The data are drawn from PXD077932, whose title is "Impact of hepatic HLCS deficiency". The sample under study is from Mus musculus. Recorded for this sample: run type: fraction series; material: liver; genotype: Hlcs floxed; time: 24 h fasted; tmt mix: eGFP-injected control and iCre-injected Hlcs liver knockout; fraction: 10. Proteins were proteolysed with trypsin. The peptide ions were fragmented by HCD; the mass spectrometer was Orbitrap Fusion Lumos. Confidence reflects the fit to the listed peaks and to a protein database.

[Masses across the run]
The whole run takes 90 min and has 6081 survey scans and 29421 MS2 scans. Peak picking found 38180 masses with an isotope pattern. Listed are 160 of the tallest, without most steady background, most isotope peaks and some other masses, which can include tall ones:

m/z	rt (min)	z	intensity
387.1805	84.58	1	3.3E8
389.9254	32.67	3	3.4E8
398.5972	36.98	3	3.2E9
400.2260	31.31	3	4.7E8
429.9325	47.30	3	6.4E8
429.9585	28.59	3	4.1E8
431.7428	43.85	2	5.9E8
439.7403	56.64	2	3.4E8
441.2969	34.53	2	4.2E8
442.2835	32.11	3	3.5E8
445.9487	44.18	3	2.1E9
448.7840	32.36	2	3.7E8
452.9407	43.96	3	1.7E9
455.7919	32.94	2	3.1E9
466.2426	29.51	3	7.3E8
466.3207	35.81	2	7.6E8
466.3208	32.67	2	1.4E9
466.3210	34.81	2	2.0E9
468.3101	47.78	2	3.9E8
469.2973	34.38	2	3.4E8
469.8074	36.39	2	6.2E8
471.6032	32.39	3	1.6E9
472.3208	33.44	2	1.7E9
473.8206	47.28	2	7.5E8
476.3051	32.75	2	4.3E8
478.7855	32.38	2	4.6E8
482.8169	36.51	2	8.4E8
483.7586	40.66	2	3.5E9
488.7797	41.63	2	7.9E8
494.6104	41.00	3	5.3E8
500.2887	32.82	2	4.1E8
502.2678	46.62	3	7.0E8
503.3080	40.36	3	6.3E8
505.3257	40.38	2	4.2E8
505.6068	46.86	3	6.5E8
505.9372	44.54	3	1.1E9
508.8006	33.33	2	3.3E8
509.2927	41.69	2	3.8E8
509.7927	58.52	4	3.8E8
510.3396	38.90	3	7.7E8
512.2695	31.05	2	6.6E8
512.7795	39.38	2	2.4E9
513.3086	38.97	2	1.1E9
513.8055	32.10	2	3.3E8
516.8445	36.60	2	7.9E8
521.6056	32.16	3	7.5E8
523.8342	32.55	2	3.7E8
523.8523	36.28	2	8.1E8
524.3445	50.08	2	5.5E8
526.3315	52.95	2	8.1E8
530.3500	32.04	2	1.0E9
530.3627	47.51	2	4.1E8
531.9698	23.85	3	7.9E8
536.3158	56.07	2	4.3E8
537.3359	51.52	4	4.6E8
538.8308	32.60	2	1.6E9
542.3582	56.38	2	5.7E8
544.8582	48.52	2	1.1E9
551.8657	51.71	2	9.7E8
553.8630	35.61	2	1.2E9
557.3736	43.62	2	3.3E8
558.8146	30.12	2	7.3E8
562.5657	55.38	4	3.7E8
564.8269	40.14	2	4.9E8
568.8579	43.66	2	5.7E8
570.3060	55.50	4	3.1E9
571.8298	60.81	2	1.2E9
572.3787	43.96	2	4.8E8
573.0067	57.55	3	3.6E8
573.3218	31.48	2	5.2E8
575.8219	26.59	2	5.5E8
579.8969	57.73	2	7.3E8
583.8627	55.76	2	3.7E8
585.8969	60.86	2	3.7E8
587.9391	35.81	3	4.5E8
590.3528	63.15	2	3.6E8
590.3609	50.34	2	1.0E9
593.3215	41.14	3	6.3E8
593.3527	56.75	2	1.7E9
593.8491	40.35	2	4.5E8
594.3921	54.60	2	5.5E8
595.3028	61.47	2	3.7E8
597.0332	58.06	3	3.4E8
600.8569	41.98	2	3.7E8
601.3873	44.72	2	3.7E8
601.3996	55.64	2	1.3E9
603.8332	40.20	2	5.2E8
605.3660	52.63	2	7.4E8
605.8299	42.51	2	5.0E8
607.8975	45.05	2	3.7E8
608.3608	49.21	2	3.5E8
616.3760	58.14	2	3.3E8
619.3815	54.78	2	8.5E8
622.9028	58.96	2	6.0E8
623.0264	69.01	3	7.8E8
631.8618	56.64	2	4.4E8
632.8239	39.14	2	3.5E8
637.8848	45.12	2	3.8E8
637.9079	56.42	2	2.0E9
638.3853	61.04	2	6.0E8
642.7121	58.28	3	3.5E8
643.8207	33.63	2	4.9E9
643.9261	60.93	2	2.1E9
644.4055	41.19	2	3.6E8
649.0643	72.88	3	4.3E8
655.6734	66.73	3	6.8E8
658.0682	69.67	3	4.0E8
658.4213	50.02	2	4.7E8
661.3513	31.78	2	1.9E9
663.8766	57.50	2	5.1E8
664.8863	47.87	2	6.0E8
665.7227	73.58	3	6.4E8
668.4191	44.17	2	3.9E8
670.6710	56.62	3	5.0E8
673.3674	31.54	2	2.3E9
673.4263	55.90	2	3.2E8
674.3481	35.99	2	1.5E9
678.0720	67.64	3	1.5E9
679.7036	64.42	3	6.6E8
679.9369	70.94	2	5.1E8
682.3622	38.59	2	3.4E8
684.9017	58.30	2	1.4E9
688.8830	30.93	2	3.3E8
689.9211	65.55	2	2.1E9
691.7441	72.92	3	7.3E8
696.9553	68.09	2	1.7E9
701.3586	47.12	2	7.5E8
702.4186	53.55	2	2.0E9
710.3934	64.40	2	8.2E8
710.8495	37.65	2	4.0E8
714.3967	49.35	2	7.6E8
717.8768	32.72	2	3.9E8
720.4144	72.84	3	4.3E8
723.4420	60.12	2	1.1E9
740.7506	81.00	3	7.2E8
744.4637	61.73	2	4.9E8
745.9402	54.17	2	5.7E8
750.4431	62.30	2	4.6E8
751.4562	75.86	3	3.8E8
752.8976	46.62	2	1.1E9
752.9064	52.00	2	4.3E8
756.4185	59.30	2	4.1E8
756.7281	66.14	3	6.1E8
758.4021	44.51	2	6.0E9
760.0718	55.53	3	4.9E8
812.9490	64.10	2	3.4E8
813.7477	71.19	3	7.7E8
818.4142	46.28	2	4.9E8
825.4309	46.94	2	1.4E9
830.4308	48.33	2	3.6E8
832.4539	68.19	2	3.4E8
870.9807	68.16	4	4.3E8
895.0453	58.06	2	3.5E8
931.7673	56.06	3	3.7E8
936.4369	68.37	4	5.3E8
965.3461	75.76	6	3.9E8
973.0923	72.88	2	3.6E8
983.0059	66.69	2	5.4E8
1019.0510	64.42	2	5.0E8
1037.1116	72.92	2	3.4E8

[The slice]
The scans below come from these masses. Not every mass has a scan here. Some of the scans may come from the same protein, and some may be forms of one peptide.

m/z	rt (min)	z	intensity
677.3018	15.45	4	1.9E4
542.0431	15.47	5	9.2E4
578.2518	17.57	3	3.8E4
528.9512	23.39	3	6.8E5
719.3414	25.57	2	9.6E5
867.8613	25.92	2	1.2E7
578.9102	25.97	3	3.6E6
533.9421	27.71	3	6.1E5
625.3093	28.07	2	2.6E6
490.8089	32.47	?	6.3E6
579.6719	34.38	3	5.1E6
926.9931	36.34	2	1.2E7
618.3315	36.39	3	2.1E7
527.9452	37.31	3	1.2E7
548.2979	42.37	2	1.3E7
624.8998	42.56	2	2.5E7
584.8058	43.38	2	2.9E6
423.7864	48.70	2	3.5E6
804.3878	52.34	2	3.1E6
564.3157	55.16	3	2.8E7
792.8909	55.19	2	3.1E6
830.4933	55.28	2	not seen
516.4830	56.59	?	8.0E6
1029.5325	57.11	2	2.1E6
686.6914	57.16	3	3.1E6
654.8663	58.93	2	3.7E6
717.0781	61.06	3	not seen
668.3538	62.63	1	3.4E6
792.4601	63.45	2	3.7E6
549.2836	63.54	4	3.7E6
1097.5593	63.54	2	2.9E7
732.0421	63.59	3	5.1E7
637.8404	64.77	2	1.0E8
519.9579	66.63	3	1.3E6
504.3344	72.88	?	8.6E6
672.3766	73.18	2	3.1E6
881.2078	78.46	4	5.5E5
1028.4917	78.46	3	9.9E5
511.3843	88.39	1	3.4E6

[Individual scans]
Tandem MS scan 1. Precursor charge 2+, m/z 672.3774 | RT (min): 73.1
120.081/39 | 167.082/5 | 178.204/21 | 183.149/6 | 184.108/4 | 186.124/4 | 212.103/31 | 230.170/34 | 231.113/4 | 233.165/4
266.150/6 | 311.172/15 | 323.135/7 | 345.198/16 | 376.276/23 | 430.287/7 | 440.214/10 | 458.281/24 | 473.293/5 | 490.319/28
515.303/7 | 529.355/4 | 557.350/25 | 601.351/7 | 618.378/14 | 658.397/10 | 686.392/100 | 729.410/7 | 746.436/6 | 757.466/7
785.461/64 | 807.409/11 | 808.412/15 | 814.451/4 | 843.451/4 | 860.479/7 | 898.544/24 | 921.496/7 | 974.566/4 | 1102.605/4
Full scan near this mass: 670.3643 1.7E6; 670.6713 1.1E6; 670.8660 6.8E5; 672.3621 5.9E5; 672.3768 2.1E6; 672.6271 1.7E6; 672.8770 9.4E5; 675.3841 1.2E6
Likeliest peptide: unknown

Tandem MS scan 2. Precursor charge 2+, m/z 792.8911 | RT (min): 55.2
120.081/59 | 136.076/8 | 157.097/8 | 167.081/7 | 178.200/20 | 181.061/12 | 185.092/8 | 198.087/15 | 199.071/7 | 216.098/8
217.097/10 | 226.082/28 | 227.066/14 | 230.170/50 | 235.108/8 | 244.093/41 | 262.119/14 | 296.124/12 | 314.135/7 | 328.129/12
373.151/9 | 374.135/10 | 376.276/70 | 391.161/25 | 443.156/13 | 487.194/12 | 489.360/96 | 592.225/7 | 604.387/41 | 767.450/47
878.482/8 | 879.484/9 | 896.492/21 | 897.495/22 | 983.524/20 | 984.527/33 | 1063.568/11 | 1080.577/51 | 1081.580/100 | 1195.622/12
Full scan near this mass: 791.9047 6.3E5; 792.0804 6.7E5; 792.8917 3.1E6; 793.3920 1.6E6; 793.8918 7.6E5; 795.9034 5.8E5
Likeliest peptide: QDFNPSEYDLK(tmt)
Confidence in the match: 99%
Not ruled out: none in contention
Source protein: Tether containing UBX domain for GLUT4 (Aspscr1, Q8VBT9)
Fragment assignments:
120.081: imm. F
136.076: imm. Y
157.097: int(PS-CO)
167.081: int(PS-H2O)
185.092: int(PS)
216.098: a2
226.082: b2-H2O
227.066: b2-NH3
230.170: tag ion
244.093: b2
262.119: int(FN)
296.124: int(PSE-H2O)
314.135: int(PSE)
373.151: b3-H2O
374.135: b3-NH3
376.276: y1
391.161: b3
487.194: b4-H2O
489.360: y2
592.225: int(PSEYD)
604.387: y3
767.450: y4
878.482: y5-H2O
896.492: y5
897.495: y5 13C
983.524: y6
1080.577: y7

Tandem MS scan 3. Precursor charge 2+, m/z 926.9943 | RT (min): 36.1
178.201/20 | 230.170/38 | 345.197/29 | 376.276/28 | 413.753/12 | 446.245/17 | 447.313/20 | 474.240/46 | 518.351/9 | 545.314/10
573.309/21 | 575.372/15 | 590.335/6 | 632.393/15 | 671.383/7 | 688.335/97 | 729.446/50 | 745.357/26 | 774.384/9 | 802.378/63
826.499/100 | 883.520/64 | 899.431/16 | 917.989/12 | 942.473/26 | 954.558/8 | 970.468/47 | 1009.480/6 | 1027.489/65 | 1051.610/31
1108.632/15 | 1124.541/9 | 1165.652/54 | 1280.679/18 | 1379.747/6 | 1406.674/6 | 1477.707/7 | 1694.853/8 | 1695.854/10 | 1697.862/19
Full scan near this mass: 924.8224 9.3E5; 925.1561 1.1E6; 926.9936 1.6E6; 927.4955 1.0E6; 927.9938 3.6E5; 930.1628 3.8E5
Likeliest peptide: (tmt)-DEVDGGPAGPPGGAAK(tmt)
Confidence in the match: 99%
Not ruled out: none in contention
Source protein: Cell cycle control protein 50A (Tmem30a, Q8VEK0)
Fragment assignments:
230.170: tag ion
345.197: b1
376.276: y1
446.245: a2
447.313: y2
474.240: b2
518.351: y3
545.314: a3
573.309: b3
575.372: y4
632.393: y5
688.335: b4
729.446: y6
745.357: b5
774.384: a6
802.378: b6
826.499: y7
883.520: y8
899.431: b7
917.989: prec-H2O++
942.473: a8
954.558: y9
970.468: b8
1009.480: b9-H2O
1027.489: b9
1051.610: y10
1108.632: y11
1124.541: b10
1165.652: y12
1280.679: y13
1379.747: y14
1406.674: b14
1477.707: b15

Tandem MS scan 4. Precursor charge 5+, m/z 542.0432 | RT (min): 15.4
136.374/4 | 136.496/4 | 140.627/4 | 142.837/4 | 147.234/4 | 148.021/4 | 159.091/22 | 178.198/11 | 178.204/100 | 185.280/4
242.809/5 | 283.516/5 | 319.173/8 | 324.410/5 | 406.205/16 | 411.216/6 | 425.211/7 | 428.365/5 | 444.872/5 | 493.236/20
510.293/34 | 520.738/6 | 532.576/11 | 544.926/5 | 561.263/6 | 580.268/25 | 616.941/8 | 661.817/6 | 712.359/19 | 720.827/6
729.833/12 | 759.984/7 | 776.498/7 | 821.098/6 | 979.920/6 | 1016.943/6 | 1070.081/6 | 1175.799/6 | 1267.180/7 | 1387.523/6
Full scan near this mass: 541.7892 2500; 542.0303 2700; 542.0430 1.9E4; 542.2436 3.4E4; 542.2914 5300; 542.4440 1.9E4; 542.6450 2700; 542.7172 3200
Likeliest peptide: (tmt)-HGSGSGHSSSYGQHGSGSGWSSSSGR
Confidence in the match: 90%
Not ruled out: none in contention
Source protein: Hornerin (HRNR, Q86YZ3, Homo sapiens), a common contaminant
Fragment assignments:
159.091: imm. W
319.173: y3
406.205: y4
425.211: b7++
493.236: y5
532.576: b14+++
580.268: y6
712.359: b6
720.827: b13-H2O++
729.833: b13++

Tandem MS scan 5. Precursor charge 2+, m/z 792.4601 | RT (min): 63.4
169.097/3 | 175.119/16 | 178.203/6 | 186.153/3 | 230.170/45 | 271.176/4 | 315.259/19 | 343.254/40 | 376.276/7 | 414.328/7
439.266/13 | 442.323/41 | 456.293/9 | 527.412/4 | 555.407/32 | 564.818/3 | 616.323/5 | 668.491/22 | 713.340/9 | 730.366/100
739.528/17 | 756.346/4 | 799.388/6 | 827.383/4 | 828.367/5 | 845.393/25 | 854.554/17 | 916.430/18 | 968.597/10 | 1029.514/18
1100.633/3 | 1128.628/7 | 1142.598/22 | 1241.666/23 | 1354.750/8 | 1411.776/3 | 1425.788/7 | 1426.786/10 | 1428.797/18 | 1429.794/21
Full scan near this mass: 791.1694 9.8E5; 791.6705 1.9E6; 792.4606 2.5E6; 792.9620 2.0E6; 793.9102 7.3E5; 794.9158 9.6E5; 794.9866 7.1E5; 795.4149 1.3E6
Likeliest peptide: (tmt)-LVILAN(deam)NC(cam)PALR
Confidence in the match: 99%
Not ruled out: none in contention
Source protein: Large ribosomal subunit protein eL30 (Rpl30, P62889)
Fragment assignments:
169.097: int(PA)
175.119: y1
230.170: tag ion
271.176: y2-NH3
315.259: a1
343.254: b1
414.328: a2
439.266: y4-NH3
442.323: b2
456.293: y4
527.412: a3
555.407: b3
616.323: y5
668.491: b4
713.340: y6-NH3
730.366: y6
739.528: b5
828.367: y7-NH3
845.393: y7
854.554: b6
916.430: y8
968.597: b7
1029.514: y9
1100.633: a8
1128.628: b8
1142.598: y10
1241.666: y11

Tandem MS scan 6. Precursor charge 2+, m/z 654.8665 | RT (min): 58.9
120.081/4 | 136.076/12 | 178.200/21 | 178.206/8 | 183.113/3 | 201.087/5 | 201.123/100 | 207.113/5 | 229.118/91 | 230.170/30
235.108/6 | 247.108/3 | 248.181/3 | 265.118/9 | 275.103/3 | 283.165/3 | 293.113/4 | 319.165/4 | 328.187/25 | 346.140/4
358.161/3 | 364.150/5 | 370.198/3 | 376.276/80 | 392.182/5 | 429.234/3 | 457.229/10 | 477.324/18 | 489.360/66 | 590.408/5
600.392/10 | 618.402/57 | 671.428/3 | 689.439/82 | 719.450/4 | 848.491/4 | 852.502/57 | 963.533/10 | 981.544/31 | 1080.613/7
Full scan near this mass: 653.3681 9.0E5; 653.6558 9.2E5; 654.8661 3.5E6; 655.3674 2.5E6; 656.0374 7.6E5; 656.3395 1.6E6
Likeliest peptide: DIVEYAELK(tmt)
Confidence in the match: 99%
Not ruled out: none in contention
Source protein: Cytoplasmic FMR1-interacting protein 1 (Cyfip1, Q7TMB8)
Fragment assignments:
136.076: imm. Y
201.087: int(AE)
201.123: a2
207.113: int(YA-CO)
229.118: b2
230.170: tag ion
235.108: int(YA)
265.118: int(EY-CO)
275.103: int(EY-H2O)
293.113: int(EY)
328.187: b3
346.140: int(EYA-H2O)
364.150: int(EYA)
376.276: y1
392.182: int(VEY)
429.234: a4
457.229: b4
489.360: y2
600.392: y3-H2O
618.402: y3
671.428: y4-H2O
689.439: y4
852.502: y5
963.533: y6-H2O
981.544: y6
1080.613: y7

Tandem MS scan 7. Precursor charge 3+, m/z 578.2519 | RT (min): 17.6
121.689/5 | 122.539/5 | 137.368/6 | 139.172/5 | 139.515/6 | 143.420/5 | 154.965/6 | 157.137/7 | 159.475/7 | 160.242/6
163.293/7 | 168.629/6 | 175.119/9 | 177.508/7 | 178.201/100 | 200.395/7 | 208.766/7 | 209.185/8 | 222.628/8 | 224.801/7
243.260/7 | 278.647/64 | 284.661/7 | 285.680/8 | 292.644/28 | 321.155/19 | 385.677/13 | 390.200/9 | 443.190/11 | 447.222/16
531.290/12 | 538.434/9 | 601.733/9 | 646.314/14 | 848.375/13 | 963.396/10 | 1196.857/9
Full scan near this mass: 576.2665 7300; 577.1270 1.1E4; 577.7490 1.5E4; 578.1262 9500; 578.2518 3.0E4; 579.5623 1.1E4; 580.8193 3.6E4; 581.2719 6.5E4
Likeliest peptide: (tmt)-C(cam)GHGEDSDDLNER
Confidence in the match: 99%
Not ruled out: none in contention
Source protein: Phosphatidylinositol-3,5-bisphosphate 3-phosphatase MTMR3 (Mtmr3, Q8K296)
Fragment assignments:
175.119: y1
292.644: b3++
321.155: b4++
385.677: b5++
390.200: b1
443.190: b6++
447.222: b2
531.290: y4
601.733: b9++
646.314: y5
848.375: y7
963.396: y8

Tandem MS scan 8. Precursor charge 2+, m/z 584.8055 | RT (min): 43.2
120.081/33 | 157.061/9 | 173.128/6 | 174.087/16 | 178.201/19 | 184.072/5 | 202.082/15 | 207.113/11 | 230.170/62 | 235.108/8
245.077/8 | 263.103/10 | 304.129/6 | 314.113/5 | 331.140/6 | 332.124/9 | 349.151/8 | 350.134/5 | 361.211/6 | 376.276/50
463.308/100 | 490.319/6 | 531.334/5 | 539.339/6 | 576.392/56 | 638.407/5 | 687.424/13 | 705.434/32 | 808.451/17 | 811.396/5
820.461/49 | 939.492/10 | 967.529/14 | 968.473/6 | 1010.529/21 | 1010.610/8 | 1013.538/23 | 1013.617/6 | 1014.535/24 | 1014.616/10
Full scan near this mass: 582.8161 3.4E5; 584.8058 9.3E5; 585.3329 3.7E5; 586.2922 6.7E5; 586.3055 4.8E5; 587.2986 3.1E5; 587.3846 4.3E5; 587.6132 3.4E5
Likeliest peptide: NSFDELSK(tmt)
Confidence in the match: 99%
Not ruled out: none in contention
Source protein: E3 ubiquitin-protein ligase UBR4 (Ubr4, A2AN08)
Fragment assignments:
120.081: imm. F
174.087: a2
184.072: b2-H2O
202.082: b2
207.113: int(SF-CO)
230.170: tag ion
235.108: int(SF)
245.077: int(DE)
263.103: int(FD)
331.140: b3-H2O
332.124: b3-NH3
349.151: b3
350.134: int(SFD)
376.276: y1
463.308: y2
576.392: y3
687.424: y4-H2O
705.434: y4
820.461: y5
967.529: y6

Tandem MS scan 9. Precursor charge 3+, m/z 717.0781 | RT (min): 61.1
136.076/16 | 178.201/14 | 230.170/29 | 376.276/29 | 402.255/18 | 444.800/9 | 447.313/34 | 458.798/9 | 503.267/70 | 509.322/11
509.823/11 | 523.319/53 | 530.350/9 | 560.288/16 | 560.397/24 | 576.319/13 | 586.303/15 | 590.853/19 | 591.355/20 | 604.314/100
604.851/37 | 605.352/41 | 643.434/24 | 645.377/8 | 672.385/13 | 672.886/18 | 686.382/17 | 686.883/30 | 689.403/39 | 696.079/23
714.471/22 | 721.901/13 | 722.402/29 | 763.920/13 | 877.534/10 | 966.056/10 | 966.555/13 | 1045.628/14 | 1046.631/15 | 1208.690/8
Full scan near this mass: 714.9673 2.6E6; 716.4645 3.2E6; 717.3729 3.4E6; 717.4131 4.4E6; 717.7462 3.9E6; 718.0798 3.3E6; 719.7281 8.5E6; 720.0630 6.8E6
Likeliest peptide: (tmt)-K(tmt)SEIEYYAM(ox)LAK(tmt)
Confidence in the match: 99%
Not ruled out: none in contention
Source protein: Large ribosomal subunit protein eL30 (Rpl30, P62889)
Fragment assignments:
136.076: imm. Y
230.170: tag ion
376.276: y1
402.255: b3++
447.313: y2
458.798: b4++
523.319: b5++
560.397: y3
604.851: b6++
605.352: b6++ 13C
643.434: y4-CH4SO
686.382: b7++
714.471: y5-CH4SO
721.901: b8++
877.534: y6-CH4SO
1045.628: b5
1046.631: b5 13C
1208.690: b6

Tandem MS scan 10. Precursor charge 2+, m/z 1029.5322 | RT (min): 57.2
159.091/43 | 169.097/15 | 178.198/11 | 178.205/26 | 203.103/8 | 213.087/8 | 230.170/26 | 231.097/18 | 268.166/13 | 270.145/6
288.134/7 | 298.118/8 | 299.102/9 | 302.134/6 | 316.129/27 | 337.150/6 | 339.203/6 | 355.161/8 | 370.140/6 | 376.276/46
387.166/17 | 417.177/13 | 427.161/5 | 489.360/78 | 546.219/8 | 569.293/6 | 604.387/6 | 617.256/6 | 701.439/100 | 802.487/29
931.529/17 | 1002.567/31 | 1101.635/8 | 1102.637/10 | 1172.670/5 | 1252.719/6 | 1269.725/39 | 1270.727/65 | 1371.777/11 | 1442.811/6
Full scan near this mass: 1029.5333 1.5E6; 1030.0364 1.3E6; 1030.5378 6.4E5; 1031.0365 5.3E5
Likeliest peptide: TEWEAATPAVAETPDIK(tmt)
Confidence in the match: 99%
Not ruled out: none in contention
Source protein: Small ribosomal subunit protein uS7 (Rps5, P97461)
Fragment assignments:
159.091: imm. W
169.097: int(PA)
203.103: a2
213.087: b2-H2O
230.170: tag ion
231.097: b2
268.166: int(PAV)
270.145: int(ATP)
288.134: int(EW-CO)
298.118: int(EW-H2O)
302.134: int(AET)
316.129: int(EW)
339.203: int(PAVA)
376.276: y1
387.166: int(WEA)
417.177: b3
489.360: y2
546.219: b4
569.293: int(PAVAET)
604.387: y3
617.256: b5
701.439: y4
802.487: y5
931.529: y6
1002.567: y7
1101.635: y8
1102.637: y8 13C
1172.670: y9
1269.725: y10

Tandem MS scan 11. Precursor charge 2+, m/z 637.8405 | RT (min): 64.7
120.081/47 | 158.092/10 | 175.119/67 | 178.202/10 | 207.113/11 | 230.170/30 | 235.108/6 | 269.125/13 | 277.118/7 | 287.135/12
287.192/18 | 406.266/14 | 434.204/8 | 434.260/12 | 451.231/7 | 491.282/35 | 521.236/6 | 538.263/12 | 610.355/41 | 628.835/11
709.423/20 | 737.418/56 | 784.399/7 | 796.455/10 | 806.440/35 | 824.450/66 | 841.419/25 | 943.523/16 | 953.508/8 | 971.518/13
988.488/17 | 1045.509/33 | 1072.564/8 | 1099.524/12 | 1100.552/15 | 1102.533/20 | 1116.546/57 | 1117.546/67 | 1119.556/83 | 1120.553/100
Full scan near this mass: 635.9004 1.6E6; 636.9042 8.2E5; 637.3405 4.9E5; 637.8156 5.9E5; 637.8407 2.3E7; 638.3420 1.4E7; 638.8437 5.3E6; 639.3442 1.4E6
Likeliest peptide: (tmt)-GFGFVSFER
Confidence in the match: 99%
Not ruled out: none in contention
Source protein: Polyadenylate-binding protein 1 (Pabpc1, P29341)
Fragment assignments:
120.081: imm. F
158.092: y1-NH3
175.119: y1
207.113: int(SF-CO)
230.170: tag ion
235.108: int(SF)
277.118: int(FE)
287.135: y2-NH3
287.192: b1
406.266: a2
434.204: y3-NH3
434.260: b2
451.231: y3
491.282: b3
521.236: y4-NH3
538.263: y4
628.835: prec-H2O++
709.423: a5
737.418: b5
784.399: y6
796.455: a6
806.440: b6-H2O
824.450: b6
841.419: y7
943.523: a7
953.508: b7-H2O
971.518: b7
988.488: y8
1072.564: a8
1100.552: b8

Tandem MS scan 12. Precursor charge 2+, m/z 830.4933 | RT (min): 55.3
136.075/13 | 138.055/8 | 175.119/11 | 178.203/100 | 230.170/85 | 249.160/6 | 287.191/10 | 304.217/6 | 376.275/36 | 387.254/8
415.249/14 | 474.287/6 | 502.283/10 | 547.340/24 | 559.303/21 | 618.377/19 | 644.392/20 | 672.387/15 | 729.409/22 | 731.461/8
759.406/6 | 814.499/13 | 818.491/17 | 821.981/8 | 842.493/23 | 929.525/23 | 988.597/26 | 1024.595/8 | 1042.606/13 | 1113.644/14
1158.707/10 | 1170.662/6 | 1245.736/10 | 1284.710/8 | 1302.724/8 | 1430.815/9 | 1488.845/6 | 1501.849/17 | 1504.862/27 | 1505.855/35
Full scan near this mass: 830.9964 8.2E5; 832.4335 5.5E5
Likeliest peptide: (tmt)-GQSGLGLSLAGNK(tmt)
Confidence in the match: 99%
Not ruled out: none in contention
Source protein: Multiple PDZ domain protein (Mpdz, Q8VBX6)
Fragment assignments:
230.170: tag ion
287.191: b1
376.275: y1
387.254: a2
415.249: b2
474.287: a3
502.283: b3
547.340: y3
559.303: b4
618.377: y4
644.392: a5
672.387: b5
729.409: b6
731.461: y5
814.499: a7
818.491: y6
821.981: prec-NH3++
842.493: b7
929.525: b8
988.597: y8
1024.595: b9-H2O
1042.606: b9
1113.644: b10
1158.707: y10
1170.662: b11
1245.736: y11
1284.710: b12

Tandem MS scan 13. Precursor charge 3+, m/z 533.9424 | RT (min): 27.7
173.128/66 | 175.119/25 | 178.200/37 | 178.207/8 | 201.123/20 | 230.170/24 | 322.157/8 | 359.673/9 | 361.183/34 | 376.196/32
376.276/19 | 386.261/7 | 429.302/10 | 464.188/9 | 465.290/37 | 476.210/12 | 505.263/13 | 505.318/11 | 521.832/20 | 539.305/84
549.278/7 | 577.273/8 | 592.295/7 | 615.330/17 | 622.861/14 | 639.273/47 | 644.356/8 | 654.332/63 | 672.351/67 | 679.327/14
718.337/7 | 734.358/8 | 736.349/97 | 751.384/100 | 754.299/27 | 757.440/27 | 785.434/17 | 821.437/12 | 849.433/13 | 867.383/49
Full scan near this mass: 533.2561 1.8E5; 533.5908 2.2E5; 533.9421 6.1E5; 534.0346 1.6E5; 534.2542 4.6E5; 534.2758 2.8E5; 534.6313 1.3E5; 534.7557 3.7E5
Likeliest peptide: (tmt)-M(ox)QSSGIPDGGHIR
Confidence in the match: 99%
Not ruled out: none in contention
Source protein: E3 ubiquitin-protein ligase UBR4 (Ubr4, A2AN08)
Fragment assignments:
175.119: y1
230.170: tag ion
376.196: y7++
464.188: int(PDGGH)
505.263: b2
539.305: y5
577.273: int(PDGGHI)
592.295: b3
615.330: b4-CH4SO
654.332: y6
672.351: b5-CH4SO
679.327: b4
718.337: b5-H2O
734.358: y7-NH3
736.349: b5
751.384: y7
785.434: b6-CH4SO
821.437: a6
849.433: b6

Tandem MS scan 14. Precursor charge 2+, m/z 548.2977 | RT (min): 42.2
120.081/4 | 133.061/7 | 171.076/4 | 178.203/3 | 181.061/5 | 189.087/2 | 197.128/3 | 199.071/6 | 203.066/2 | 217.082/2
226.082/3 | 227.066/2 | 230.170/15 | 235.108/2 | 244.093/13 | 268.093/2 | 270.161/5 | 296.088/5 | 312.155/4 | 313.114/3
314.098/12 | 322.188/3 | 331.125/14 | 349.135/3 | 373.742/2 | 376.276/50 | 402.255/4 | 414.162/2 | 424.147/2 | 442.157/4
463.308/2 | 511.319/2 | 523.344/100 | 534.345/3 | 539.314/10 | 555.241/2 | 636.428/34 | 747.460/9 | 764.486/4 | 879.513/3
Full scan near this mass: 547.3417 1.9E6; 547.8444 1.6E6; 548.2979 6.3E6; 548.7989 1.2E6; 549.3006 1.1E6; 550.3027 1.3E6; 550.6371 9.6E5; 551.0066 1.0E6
Likeliest peptide: ESDQLFK(tmt)
Confidence in the match: 99%
Not ruled out: none in contention
Source protein: Tetratricopeptide repeat protein 39C (Ttc39c, Q8VE09)
Fragment assignments:
120.081: imm. F
189.087: a2
199.071: b2-H2O
203.066: int(SD)
217.082: b2
230.170: tag ion
244.093: int(DQ)
313.114: int(SDQ-H2O)
314.098: b3-H2O
331.125: int(SDQ)
376.276: y1
442.157: b4-H2O
523.344: y2
555.241: b5-H2O
636.428: y3
747.460: y4-NH3
764.486: y4
879.513: y5

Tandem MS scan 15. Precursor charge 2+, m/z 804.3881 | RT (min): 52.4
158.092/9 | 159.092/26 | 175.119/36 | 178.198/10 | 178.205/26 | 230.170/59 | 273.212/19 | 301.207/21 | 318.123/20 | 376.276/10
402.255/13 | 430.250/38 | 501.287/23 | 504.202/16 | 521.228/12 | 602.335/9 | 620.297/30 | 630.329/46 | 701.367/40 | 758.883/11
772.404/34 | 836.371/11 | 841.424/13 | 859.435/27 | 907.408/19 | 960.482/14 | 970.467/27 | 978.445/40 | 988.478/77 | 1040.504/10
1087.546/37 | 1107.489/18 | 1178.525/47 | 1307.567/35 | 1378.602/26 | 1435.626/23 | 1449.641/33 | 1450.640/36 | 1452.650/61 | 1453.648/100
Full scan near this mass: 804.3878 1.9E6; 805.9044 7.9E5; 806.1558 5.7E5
Likeliest peptide: (tmt)-AEAEAASEVWC(cam)R
Confidence in the match: 99%
Not ruled out: none in contention
Source protein: Arf-GAP domain and FG repeat-containing protein 2 (Agfg2, Q80WC7)
Fragment assignments:
158.092: y1-NH3
159.092: imm. W
175.119: y1
230.170: tag ion
273.212: a1
301.207: b1
318.123: y2-NH3
402.255: a2
430.250: b2
501.287: b3
504.202: y3-NH3
521.228: y3
602.335: a4
620.297: y4
630.329: b4
701.367: b5
772.404: b6
836.371: y6
841.424: b7-H2O
859.435: b7
907.408: y7
960.482: a8
970.467: b8-H2O
978.445: y8
988.478: b8
1087.546: b9
1107.489: y9
1178.525: y10
1307.567: y11

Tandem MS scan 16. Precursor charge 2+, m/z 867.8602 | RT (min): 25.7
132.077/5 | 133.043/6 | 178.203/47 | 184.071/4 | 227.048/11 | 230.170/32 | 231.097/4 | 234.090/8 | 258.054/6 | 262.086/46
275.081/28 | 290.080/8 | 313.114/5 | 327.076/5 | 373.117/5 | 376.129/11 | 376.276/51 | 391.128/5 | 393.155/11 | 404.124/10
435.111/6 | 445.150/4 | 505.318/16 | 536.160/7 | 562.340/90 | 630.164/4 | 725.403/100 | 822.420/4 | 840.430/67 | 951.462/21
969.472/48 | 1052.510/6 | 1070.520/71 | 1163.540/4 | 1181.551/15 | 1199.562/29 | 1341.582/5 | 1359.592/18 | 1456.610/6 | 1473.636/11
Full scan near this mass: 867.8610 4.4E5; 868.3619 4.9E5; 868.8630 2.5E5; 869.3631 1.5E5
Likeliest peptide: TC(cam)NC(cam)ETEDYGEK(tmt)
Confidence in the match: 99%
Not ruled out: none in contention
Source protein: Heterogeneous nuclear ribonucleoprotein U (Hnrnpu, Q8VEK3)
Fragment assignments:
133.043: imm. C(cam)
230.170: tag ion
231.097: int(ET)
234.090: a2
262.086: b2
275.081: int(C(cam)N)
290.080: int(C(cam)E)
373.117: int(C(cam)ET-H2O)
376.129: b3
376.276: y1
391.128: int(C(cam)ET)
404.124: int(NC(cam)E)
435.111: int(C(cam)NC(cam))
505.318: y2
536.160: b4
562.340: y3
725.403: y4
822.420: y5-H2O
840.430: y5
951.462: y6-H2O
969.472: y6
1052.510: y7-H2O
1070.520: y7
1181.551: y8-H2O
1199.562: y8
1341.582: y9-H2O
1359.592: y9
1456.610: y10-NH3
1473.636: y10

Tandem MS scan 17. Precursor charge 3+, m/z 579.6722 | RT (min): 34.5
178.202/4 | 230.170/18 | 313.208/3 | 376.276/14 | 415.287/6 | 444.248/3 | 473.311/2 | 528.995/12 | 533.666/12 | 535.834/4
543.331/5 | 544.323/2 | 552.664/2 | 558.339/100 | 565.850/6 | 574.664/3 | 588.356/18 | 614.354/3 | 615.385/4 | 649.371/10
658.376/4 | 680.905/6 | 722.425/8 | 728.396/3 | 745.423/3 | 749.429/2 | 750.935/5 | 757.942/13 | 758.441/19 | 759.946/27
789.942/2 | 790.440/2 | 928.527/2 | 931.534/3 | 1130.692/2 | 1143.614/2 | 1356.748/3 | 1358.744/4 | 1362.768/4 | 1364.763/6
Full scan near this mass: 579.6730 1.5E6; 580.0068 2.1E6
Likeliest peptide: (tmt)-M(ox)MVANK(tmt)PDK(tmt)
Confidence in the match: 85%
Not ruled out: none in contention
Source protein: Sorting nexin-2 (Snx2, Q9CWK8)
Fragment assignments:
230.170: tag ion
376.276: y1
444.248: b2-CH4SO
473.311: y4++
558.339: prec-CH4SO+++
565.850: y6++
588.356: y3
614.354: b4-CH4SO
615.385: y7++
680.905: y8++
728.396: b5-CH4SO
1130.692: y6

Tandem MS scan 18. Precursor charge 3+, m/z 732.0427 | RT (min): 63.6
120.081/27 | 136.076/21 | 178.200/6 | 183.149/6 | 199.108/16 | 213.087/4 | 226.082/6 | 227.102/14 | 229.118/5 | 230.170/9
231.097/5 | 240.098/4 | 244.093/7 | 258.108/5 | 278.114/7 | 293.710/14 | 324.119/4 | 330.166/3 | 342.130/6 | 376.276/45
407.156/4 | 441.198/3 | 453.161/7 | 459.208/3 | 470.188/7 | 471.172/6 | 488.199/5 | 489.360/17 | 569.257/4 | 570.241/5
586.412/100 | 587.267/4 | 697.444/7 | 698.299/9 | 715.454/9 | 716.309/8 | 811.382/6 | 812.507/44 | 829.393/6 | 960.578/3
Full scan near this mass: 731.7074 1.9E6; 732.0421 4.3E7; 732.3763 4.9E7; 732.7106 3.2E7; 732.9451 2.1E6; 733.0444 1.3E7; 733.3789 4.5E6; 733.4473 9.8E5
Likeliest peptide: QETEVELYNEFPEPIK(tmt)
Confidence in the match: 99%
Not ruled out: none in contention
Source protein: Ras-related protein Rab-7a (Rab7a, P51150)
Fragment assignments:
120.081: imm. F
136.076: imm. Y
199.108: int(PE-CO)
213.087: int(ET-H2O)
226.082: int(NE-H2O)
227.102: int(PE)
229.118: int(EV)
230.170: tag ion
231.097: int(ET)
240.098: b2-H2O
244.093: int(NE)
258.108: b2
278.114: int(YN)
293.710: y3++
330.166: int(TEV)
342.130: b3-NH3
376.276: y1
407.156: int(YNE)
459.208: int(ETEV)
470.188: b4-H2O
471.172: b4-NH3
488.199: b4
489.360: y2
569.257: b5-H2O
570.241: b5-NH3
586.412: y3
587.267: b5
697.444: y4-H2O
698.299: b6-H2O
715.454: y4
716.309: b6
811.382: b7-H2O
812.507: y5
829.393: b7

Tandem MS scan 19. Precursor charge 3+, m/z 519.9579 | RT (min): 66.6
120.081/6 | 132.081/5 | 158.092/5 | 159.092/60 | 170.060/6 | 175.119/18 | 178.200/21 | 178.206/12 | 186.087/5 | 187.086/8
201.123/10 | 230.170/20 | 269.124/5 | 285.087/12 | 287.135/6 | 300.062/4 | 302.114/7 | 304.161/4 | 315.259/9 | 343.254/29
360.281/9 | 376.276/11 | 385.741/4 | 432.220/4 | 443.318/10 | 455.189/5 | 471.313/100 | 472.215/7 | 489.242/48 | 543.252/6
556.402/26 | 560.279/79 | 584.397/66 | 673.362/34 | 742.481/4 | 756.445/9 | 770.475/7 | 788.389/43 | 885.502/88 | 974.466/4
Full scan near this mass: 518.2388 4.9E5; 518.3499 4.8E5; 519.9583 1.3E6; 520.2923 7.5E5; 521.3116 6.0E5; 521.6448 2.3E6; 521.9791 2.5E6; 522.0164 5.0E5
Likeliest peptide: (tmt)-LQLWDIAGQER
Confidence in the match: 99%
Not ruled out: none in contention
Source protein: Ras-related protein Rab-32 (Rab32, Q9CZE3) (or a close relative)
Fragment assignments:
158.092: y1-NH3
159.092: imm. W
175.119: y1
186.087: int(GQ)
230.170: tag ion
287.135: y2-NH3
302.114: int(WD)
304.161: y2
315.259: a1
343.254: b1
432.220: y3
443.318: a2
471.313: b2
472.215: y4-NH3
489.242: y4
543.252: y5-NH3
556.402: a3
560.279: y5
584.397: b3
673.362: y6
742.481: a4
770.475: b4
788.389: y7
885.502: b5
974.466: y8

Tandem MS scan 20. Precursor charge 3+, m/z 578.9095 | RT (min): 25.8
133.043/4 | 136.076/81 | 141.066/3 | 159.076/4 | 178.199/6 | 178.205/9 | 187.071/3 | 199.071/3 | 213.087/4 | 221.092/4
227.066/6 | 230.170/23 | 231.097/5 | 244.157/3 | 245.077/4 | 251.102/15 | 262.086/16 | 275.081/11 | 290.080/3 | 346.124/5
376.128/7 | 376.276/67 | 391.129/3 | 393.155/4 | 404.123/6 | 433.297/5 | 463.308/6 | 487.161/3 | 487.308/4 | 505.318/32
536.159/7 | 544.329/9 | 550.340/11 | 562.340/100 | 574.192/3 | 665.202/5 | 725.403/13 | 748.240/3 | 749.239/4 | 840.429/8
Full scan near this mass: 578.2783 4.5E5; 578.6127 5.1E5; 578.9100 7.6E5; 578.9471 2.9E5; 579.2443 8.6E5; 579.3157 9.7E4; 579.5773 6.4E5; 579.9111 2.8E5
The same neutral mass as scan 16, in a different charge state and at about the same time. The peaks in common include scan 16's b2, b3, b4, y1, y2, y3, y4 and y5.
Likeliest peptide: TC(cam)NC(cam)ETEDYGEK(tmt)
Confidence in the match: 99%
Not ruled out: none in contention
Source protein: Heterogeneous nuclear ribonucleoprotein U (Hnrnpu, Q8VEK3)
Fragment assignments:
133.043: imm. C(cam)
136.076: imm. Y
159.076: int(GE-CO)
187.071: int(GE)
213.087: int(ET-H2O)
221.092: int(YG)
227.066: int(ED-H2O)
230.170: tag ion
231.097: int(ET)
244.157: y2-H2O++
245.077: int(ED)
262.086: b2
275.081: int(C(cam)N)
290.080: int(C(cam)E)
346.124: int(TED)
376.128: b3
376.276: y1
391.129: int(C(cam)ET)
404.123: int(NC(cam)E)
487.308: y2-H2O
505.318: y2
536.159: b4
544.329: y3-H2O
562.340: y3
665.202: b5
725.403: y4
748.240: b6-H2O
840.429: y5

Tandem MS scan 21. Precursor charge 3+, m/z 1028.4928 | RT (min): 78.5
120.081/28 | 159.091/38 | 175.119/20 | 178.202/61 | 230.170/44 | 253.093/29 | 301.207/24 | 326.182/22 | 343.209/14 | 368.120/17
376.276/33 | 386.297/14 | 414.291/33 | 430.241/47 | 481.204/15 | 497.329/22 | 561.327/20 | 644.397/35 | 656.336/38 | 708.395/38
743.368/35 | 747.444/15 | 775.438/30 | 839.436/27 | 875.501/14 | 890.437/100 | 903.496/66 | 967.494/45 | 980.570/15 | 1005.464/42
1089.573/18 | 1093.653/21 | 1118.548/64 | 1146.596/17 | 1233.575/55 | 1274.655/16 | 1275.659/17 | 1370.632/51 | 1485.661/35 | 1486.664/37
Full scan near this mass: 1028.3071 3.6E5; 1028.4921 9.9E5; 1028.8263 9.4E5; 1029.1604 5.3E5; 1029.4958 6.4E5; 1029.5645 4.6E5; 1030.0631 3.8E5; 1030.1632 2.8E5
Likeliest peptide: (tmt)-ALM(ox)FMQWGQFIDHDLDFSPESPAR
Confidence in the match: 99%
Not ruled out: none in contention
Source protein: Eosinophil peroxidase (Epx, P49290)
Fragment assignments:
120.081: imm. F
159.091: imm. W
175.119: y1
230.170: tag ion
253.093: int(DH)
301.207: b1
326.182: y3-NH3
343.209: y3
368.120: int(DHD)
386.297: a2
414.291: b2
430.241: y4
481.204: int(IDHD)
497.329: b3-CH4SO
561.327: b3
644.397: b4-CH4SO
656.336: y6
708.395: b4
743.368: y7
775.438: b5-CH4SO
839.436: b5
890.437: y8
903.496: b6-CH4SO
967.494: b6
1005.464: y9
1089.573: b7-CH4SO
1118.548: y10
1146.596: b8-CH4SO
1233.575: y11
1274.655: b9-CH4SO
1275.659: b9-CH4SO 13C
1370.632: y12
1485.661: y13
1486.664: y13 13C

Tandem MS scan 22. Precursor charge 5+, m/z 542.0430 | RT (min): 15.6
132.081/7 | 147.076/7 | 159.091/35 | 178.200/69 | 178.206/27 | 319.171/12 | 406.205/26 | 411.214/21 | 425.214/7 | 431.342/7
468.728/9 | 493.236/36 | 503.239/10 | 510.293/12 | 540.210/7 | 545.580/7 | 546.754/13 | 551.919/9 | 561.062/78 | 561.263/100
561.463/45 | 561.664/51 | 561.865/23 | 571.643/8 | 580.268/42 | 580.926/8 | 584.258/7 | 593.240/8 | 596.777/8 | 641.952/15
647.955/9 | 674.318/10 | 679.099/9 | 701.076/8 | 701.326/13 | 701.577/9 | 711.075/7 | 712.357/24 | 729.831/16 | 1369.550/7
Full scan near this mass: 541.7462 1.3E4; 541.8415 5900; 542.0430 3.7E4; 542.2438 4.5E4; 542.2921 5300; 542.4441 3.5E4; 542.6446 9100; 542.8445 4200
The same precursor as scan 4 and at about the same time. Shared peaks include that scan's b6, b7++, b13++, y3, y4, y5 and y6.
Likeliest peptide: (tmt)-HGSGSGHSSSYGQHGSGSGWSSSSGR
Confidence in the match: 90%
Not ruled out: none in contention
Source protein: Hornerin (HRNR, Q86YZ3, Homo sapiens), a common contaminant
Fragment assignments:
159.091: imm. W
319.171: y3
406.205: y4
425.214: b7++
468.728: b8++
493.236: y5
503.239: b9-H2O++
546.754: b10-H2O++
580.268: y6
712.357: b6
729.831: b13++

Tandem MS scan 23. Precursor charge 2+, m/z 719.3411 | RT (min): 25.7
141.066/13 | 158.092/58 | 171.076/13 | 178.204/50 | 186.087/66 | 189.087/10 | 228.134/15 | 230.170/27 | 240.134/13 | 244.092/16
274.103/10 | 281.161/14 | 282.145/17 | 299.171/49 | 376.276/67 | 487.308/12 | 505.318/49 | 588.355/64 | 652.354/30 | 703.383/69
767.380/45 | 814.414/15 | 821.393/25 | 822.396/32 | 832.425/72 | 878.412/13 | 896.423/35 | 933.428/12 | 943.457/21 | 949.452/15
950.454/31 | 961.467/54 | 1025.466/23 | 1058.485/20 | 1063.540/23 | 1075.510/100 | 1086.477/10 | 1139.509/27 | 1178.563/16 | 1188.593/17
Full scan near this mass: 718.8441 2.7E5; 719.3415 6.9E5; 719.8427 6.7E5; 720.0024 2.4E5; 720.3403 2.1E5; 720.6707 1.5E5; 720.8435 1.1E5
Likeliest peptide: NALNEEDM(ox)EK(tmt)
Confidence in the match: 99%
Not ruled out: none in contention
Source protein: HEAT repeat-containing protein 5B (Heatr5b, Q8C547)
Fragment assignments:
158.092: a2
186.087: b2
230.170: tag ion
281.161: b3-H2O
282.145: b3-NH3
299.171: b3
376.276: y1
487.308: y2-H2O
505.318: y2
588.355: y3-CH4SO
652.354: y3
703.383: y4-CH4SO
767.380: y4
832.425: y5-CH4SO
878.412: y5-H2O
896.423: y5
961.467: y6-CH4SO
1025.466: y6
1075.510: y7-CH4SO
1139.509: y7
1188.593: y8-CH4SO

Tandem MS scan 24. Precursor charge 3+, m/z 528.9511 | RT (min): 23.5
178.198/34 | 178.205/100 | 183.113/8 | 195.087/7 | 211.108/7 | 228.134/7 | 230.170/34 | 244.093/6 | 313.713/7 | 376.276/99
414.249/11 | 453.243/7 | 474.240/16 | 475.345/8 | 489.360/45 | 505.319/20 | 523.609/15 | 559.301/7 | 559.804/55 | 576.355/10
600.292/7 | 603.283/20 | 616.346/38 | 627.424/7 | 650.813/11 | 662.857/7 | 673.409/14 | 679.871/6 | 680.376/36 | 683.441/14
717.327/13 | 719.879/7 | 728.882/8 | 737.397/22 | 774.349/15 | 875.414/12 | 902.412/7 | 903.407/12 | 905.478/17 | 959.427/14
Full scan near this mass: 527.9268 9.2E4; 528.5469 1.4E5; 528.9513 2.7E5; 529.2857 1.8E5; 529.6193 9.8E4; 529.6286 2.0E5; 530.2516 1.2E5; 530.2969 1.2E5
Likeliest peptide: (tmt)-EDENGQGHLK(tmt)
Confidence in the match: 99%
Not ruled out: none in contention
Source protein: Phosphorylated adapter RNA export protein (Phax, Q9JJT9)
Fragment assignments:
230.170: tag ion
313.713: y3++
376.276: y1
474.240: b2
489.360: y2
603.283: b3
683.441: y4
717.327: b4
774.349: b5
902.412: b6
959.427: b7

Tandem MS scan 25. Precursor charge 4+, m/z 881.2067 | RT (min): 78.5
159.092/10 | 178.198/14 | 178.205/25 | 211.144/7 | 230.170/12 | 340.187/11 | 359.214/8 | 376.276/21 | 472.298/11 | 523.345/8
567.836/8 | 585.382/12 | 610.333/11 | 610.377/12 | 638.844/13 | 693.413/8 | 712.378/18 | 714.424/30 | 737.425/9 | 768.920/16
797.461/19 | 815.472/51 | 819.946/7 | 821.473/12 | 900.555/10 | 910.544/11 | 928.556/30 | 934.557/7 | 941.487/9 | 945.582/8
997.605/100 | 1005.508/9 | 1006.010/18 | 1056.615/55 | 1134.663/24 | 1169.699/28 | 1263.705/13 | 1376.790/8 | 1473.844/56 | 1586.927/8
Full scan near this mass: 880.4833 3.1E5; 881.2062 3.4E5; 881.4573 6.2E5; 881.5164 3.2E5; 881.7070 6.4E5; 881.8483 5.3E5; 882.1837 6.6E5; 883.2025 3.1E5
Likeliest peptide: (tmt)-K(tmt)IDSDSDGFLTENELSQWIQM(ox)SFK(tmt)
Confidence in the match: 90%
Not ruled out: none in contention
Source protein: Reticulocalbin-2 (Rcn2, Q8BP92)
Fragment assignments:
159.092: imm. W
230.170: tag ion
376.276: y1
523.345: y2
610.333: b7++
610.377: y3
638.844: b8++
693.413: y4-CH4SO
712.378: b9++
768.920: b10++
821.473: y5-CH4SO
934.557: y6-CH4SO
1005.508: b14++
1006.010: b14++ 13C

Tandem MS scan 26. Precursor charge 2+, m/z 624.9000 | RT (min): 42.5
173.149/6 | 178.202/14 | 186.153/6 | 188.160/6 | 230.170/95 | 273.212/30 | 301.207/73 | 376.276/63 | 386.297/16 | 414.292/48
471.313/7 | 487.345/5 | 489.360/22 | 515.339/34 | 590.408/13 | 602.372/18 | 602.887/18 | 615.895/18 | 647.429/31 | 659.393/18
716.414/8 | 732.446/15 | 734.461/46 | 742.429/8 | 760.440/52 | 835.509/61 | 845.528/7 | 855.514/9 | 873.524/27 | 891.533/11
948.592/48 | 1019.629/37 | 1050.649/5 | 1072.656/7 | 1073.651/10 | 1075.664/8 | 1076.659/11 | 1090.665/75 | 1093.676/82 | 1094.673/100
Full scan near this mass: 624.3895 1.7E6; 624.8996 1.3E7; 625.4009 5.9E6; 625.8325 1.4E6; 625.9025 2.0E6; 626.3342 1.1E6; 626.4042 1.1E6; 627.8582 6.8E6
Likeliest peptide: unknown

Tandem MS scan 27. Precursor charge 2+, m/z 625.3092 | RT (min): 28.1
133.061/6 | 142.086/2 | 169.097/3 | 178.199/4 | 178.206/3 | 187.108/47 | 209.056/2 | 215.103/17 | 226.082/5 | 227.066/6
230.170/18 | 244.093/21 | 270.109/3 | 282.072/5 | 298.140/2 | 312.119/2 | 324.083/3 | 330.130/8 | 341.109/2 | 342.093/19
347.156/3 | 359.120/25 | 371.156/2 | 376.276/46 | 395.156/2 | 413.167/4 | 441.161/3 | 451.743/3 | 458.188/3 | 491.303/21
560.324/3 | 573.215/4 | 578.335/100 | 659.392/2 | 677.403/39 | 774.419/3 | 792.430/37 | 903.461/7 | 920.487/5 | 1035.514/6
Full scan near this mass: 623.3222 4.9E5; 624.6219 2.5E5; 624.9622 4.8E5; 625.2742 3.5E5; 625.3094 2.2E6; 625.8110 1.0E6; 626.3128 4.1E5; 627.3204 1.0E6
Likeliest peptide: DVDQDVSDK(tmt)
Confidence in the match: 99%
Not ruled out: none in contention
Source protein: 17S U2 SnRNP complex component HTATSF1 (Htatsf1, Q8BGC0)
Fragment assignments:
187.108: a2
215.103: b2
230.170: tag ion
244.093: int(DQ)
312.119: b3-H2O
330.130: b3
359.120: int(DQD)
376.276: y1
441.161: b4-NH3
451.743: y6-H2O++
458.188: b4
491.303: y2
560.324: y3-H2O
573.215: b5
578.335: y3
659.392: y4-H2O
677.403: y4
774.419: y5-H2O
792.430: y5
903.461: y6-NH3
920.487: y6
1035.514: y7

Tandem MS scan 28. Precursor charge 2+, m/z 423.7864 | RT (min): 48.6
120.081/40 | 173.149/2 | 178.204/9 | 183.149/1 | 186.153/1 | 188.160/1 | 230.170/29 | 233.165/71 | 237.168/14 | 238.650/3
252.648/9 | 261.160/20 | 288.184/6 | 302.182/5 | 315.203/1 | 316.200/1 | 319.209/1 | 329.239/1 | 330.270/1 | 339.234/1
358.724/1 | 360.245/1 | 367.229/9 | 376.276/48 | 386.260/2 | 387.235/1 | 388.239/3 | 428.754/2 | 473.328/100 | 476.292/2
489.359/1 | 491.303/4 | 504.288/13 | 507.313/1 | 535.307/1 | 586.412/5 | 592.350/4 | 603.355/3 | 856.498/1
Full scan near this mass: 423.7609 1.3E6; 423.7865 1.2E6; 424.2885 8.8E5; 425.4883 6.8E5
Likeliest peptide: unknown

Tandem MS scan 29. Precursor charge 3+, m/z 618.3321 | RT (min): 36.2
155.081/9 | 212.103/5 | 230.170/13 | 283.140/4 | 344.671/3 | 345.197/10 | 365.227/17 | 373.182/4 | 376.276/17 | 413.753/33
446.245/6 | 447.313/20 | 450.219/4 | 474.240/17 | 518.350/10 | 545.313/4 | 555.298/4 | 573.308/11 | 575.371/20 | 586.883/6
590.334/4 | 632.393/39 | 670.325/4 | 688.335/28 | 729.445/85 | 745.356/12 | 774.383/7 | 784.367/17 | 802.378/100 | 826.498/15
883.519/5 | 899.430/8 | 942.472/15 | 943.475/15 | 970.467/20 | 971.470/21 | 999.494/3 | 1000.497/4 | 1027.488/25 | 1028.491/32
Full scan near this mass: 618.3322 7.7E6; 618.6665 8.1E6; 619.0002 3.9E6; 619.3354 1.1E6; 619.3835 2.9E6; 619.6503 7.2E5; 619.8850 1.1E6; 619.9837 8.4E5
Same neutral mass as scan 3, in a different charge state and at about the same time. Shared peaks include that scan's y1, y2, y3, y4, y5, y6, y7 and y8.
Likeliest peptide: (tmt)-DEVDGGPAGPPGGAAK(tmt)
Confidence in the match: 99%
Not ruled out: none in contention
Source protein: Cell cycle control protein 50A (Tmem30a, Q8VEK0)
Fragment assignments:
155.081: int(GP)
212.103: int(GGP)
230.170: tag ion
283.140: int(GGPA)
345.197: b1
365.227: y6++
376.276: y1
413.753: y7++
446.245: a2
447.313: y2
474.240: b2
518.350: y3
545.313: a3
555.298: b3-H2O
573.308: b3
575.371: y4
632.393: y5
670.325: b4-H2O
688.335: b4
729.445: y6
745.356: b5
774.383: a6
784.367: b6-H2O
802.378: b6
826.498: y7
883.519: y8
899.430: b7
942.472: a8
943.475: a8 13C
970.467: b8
971.470: b8 13C
999.494: a9
1000.497: a9 13C
1027.488: b9
1028.491: b9 13C

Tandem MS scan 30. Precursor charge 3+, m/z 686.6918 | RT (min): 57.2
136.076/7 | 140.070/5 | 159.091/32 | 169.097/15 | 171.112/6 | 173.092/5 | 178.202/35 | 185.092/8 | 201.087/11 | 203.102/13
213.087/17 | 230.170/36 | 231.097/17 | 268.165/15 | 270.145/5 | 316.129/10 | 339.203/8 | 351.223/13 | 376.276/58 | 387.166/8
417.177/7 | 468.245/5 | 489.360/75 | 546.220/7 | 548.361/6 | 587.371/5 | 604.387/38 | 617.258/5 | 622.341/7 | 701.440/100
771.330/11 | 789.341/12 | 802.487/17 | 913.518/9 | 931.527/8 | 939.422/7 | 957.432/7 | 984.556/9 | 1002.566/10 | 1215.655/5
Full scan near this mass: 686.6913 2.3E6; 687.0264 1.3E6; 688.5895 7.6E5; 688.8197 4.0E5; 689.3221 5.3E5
The same neutral mass as scan 10, at another charge and at about the same time. Shared peaks include scan 10's b5, y1, y2, y3, y4, y5, y6 and y7.
Likeliest peptide: TEWEAATPAVAETPDIK(tmt)
Confidence in the match: 99%
Not ruled out: none in contention
Source protein: Small ribosomal subunit protein uS7 (Rps5, P97461)
Fragment assignments:
159.091: imm. W
169.097: int(PA)
171.112: int(AV)
173.092: int(AT)
201.087: int(EA)
203.102: a2
213.087: b2-H2O
230.170: tag ion
231.097: b2
268.165: int(PAV)
270.145: int(ATP)
316.129: int(EW)
339.203: int(PAVA)
351.223: y4++
376.276: y1
387.166: int(WEA)
417.177: b3
468.245: int(PAVAE)
489.360: y2
546.220: b4
604.387: y3
617.258: b5
701.440: y4
771.330: b7-H2O
789.341: b7
802.487: y5
913.518: y6-H2O
931.527: y6
939.422: b9-H2O
957.432: b9
984.556: y7-H2O
1002.566: y7

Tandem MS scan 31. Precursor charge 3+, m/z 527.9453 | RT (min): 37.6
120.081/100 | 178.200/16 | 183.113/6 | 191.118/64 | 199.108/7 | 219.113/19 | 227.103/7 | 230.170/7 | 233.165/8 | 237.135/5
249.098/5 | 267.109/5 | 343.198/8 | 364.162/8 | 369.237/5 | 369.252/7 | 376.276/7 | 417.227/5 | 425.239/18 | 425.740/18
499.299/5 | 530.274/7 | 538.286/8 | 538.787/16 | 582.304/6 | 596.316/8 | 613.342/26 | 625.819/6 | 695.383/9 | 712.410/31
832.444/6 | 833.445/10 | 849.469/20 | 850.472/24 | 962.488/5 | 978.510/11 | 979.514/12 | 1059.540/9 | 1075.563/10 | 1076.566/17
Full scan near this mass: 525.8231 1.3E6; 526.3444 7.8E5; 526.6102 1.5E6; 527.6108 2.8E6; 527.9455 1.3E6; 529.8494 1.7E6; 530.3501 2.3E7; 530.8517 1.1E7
Likeliest peptide: (tmt)-GGGGGSGGIGYPYPR isolated at M+1
Confidence in the match: 60%
Not ruled out: (tmt)-MGSRVC(cam)VSGFPR (prob. 5%)
More than one peptide fits the precursor and some of the fragments.
Source protein: Heterogeneous nuclear ribonucleoprotein U (Hnrnpu, Q8VEK3), if the peptide is right
Fragment assignments, assuming the first:
230.170: tag ion
417.227: y3-H2O
962.488: y9-NH3
979.514: y9

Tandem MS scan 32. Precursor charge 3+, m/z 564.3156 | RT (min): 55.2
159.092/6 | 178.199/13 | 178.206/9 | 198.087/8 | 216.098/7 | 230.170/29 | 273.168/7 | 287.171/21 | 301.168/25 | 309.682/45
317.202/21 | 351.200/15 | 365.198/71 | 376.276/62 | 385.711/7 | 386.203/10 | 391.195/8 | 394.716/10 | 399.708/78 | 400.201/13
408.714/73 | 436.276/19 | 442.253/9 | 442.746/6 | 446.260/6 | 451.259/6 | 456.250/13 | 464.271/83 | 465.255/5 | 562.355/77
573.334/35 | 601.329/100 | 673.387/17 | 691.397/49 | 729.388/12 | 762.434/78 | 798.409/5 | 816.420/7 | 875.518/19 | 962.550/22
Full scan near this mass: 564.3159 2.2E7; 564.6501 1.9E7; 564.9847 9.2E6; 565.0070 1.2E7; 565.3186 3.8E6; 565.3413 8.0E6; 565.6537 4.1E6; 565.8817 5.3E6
Likeliest peptide: (tmt)-SFHQSLAEWK(tmt)
Confidence in the match: 99%
Not ruled out: none in contention
Source protein: Sodium/potassium-transporting ATPase subunit beta-3 (Atp1b3, P97370)
Fragment assignments:
159.092: imm. W
198.087: int(QS-H2O)
216.098: int(QS)
230.170: tag ion
273.168: y2-NH3++
301.168: b3++
317.202: b1
365.198: b4++
376.276: y1
399.708: b5-H2O++
400.201: b5-NH3++
408.714: b5++
436.276: a2
446.260: b2-H2O
456.250: b6-H2O++
464.271: b2
465.255: b6++
562.355: y2
573.334: a3
601.329: b3
673.387: y3-H2O
691.397: y3
729.388: b4
762.434: y4
798.409: b5-H2O
816.420: b5
875.518: y5
962.550: y6

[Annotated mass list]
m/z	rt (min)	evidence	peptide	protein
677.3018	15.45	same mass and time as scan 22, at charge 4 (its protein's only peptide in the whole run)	(tmt)-HGSGSGHSSSYGQHGSGSGWSSSSGR	HRNR of Homo sapiens, a contaminant (rests on one peptide)
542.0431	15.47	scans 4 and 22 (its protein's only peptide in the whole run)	(tmt)-HGSGSGHSSSYGQHGSGSGWSSSSGR	HRNR of Homo sapiens, a contaminant (rests on one peptide)
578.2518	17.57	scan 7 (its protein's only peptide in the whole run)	(tmt)-C(cam)GHGEDSDDLNER	Mtmr3 (rests on one peptide)
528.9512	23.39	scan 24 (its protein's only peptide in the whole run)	(tmt)-EDENGQGHLK(tmt)	Phax (rests on one peptide)
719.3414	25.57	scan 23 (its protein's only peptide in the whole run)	NALNEEDM(ox)EK(tmt)	Heatr5b (rests on one peptide)
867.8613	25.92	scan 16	TC(cam)NC(cam)ETEDYGEK(tmt)	Hnrnpu
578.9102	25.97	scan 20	TC(cam)NC(cam)ETEDYGEK(tmt)	Hnrnpu
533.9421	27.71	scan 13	(tmt)-M(ox)QSSGIPDGGHIR	Ubr4
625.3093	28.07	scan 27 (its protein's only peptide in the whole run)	DVDQDVSDK(tmt)	Htatsf1 (rests on one peptide)
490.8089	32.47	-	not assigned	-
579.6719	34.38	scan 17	(tmt)-M(ox)MVANK(tmt)PDK(tmt)	Snx2
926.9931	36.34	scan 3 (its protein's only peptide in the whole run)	(tmt)-DEVDGGPAGPPGGAAK(tmt)	Tmem30a (rests on one peptide)
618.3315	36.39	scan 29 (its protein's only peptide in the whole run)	(tmt)-DEVDGGPAGPPGGAAK(tmt)	Tmem30a (rests on one peptide)
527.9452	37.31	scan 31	(tmt)-GGGGGSGGIGYPYPR isolated at M+1 (uncertain)	Hnrnpu, if the peptide is right
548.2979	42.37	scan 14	ESDQLFK(tmt)	Ttc39c
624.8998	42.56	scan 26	not assigned	-
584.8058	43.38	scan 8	NSFDELSK(tmt)	Ubr4
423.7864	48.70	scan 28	not assigned	-
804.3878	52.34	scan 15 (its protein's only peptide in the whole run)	(tmt)-AEAEAASEVWC(cam)R	Agfg2 (rests on one peptide)
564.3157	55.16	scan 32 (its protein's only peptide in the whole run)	(tmt)-SFHQSLAEWK(tmt)	Atp1b3 (rests on one peptide)
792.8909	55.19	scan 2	QDFNPSEYDLK(tmt)	Aspscr1
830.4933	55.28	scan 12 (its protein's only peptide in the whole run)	(tmt)-GQSGLGLSLAGNK(tmt)	Mpdz (rests on one peptide)
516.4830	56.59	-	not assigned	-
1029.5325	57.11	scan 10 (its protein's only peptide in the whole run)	TEWEAATPAVAETPDIK(tmt)	Rps5 (rests on one peptide)
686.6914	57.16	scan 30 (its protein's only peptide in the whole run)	TEWEAATPAVAETPDIK(tmt)	Rps5 (rests on one peptide)
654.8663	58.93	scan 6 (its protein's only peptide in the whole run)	DIVEYAELK(tmt)	Cyfip1 (rests on one peptide)
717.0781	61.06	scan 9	(tmt)-K(tmt)SEIEYYAM(ox)LAK(tmt)	Rpl30
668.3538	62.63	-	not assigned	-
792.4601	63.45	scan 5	(tmt)-LVILAN(deam)NC(cam)PALR	Rpl30
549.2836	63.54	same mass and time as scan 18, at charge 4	QETEVELYNEFPEPIK(tmt)	Rab7a
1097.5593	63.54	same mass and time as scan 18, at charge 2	QETEVELYNEFPEPIK(tmt)	Rab7a
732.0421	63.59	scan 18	QETEVELYNEFPEPIK(tmt)	Rab7a
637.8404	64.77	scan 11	(tmt)-GFGFVSFER	Pabpc1
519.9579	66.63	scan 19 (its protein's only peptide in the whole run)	(tmt)-LQLWDIAGQER	Rab32 (or a close relative) (rests on one peptide)
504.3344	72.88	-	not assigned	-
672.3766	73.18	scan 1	not assigned	-
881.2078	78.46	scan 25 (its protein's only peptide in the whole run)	(tmt)-K(tmt)IDSDSDGFLTENELSQWIQM(ox)SFK(tmt)	Rcn2 (rests on one peptide)
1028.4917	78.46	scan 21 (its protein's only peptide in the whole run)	(tmt)-ALM(ox)FMQWGQFIDHDLDFSPESPAR	Epx (rests on one peptide)
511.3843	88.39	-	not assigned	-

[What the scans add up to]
- Scans 5 and 9: 2 peptides of Large ribosomal subunit protein eL30 (Rpl30, P62889). These scans cover residues 45-68 of its 115 residues.
- Scans 8 and 13: 2 peptides of E3 ubiquitin-protein ligase UBR4 (Ubr4, A2AN08). These scans cover residues 2738-2750 and 3806-3813 of its 5180 residues.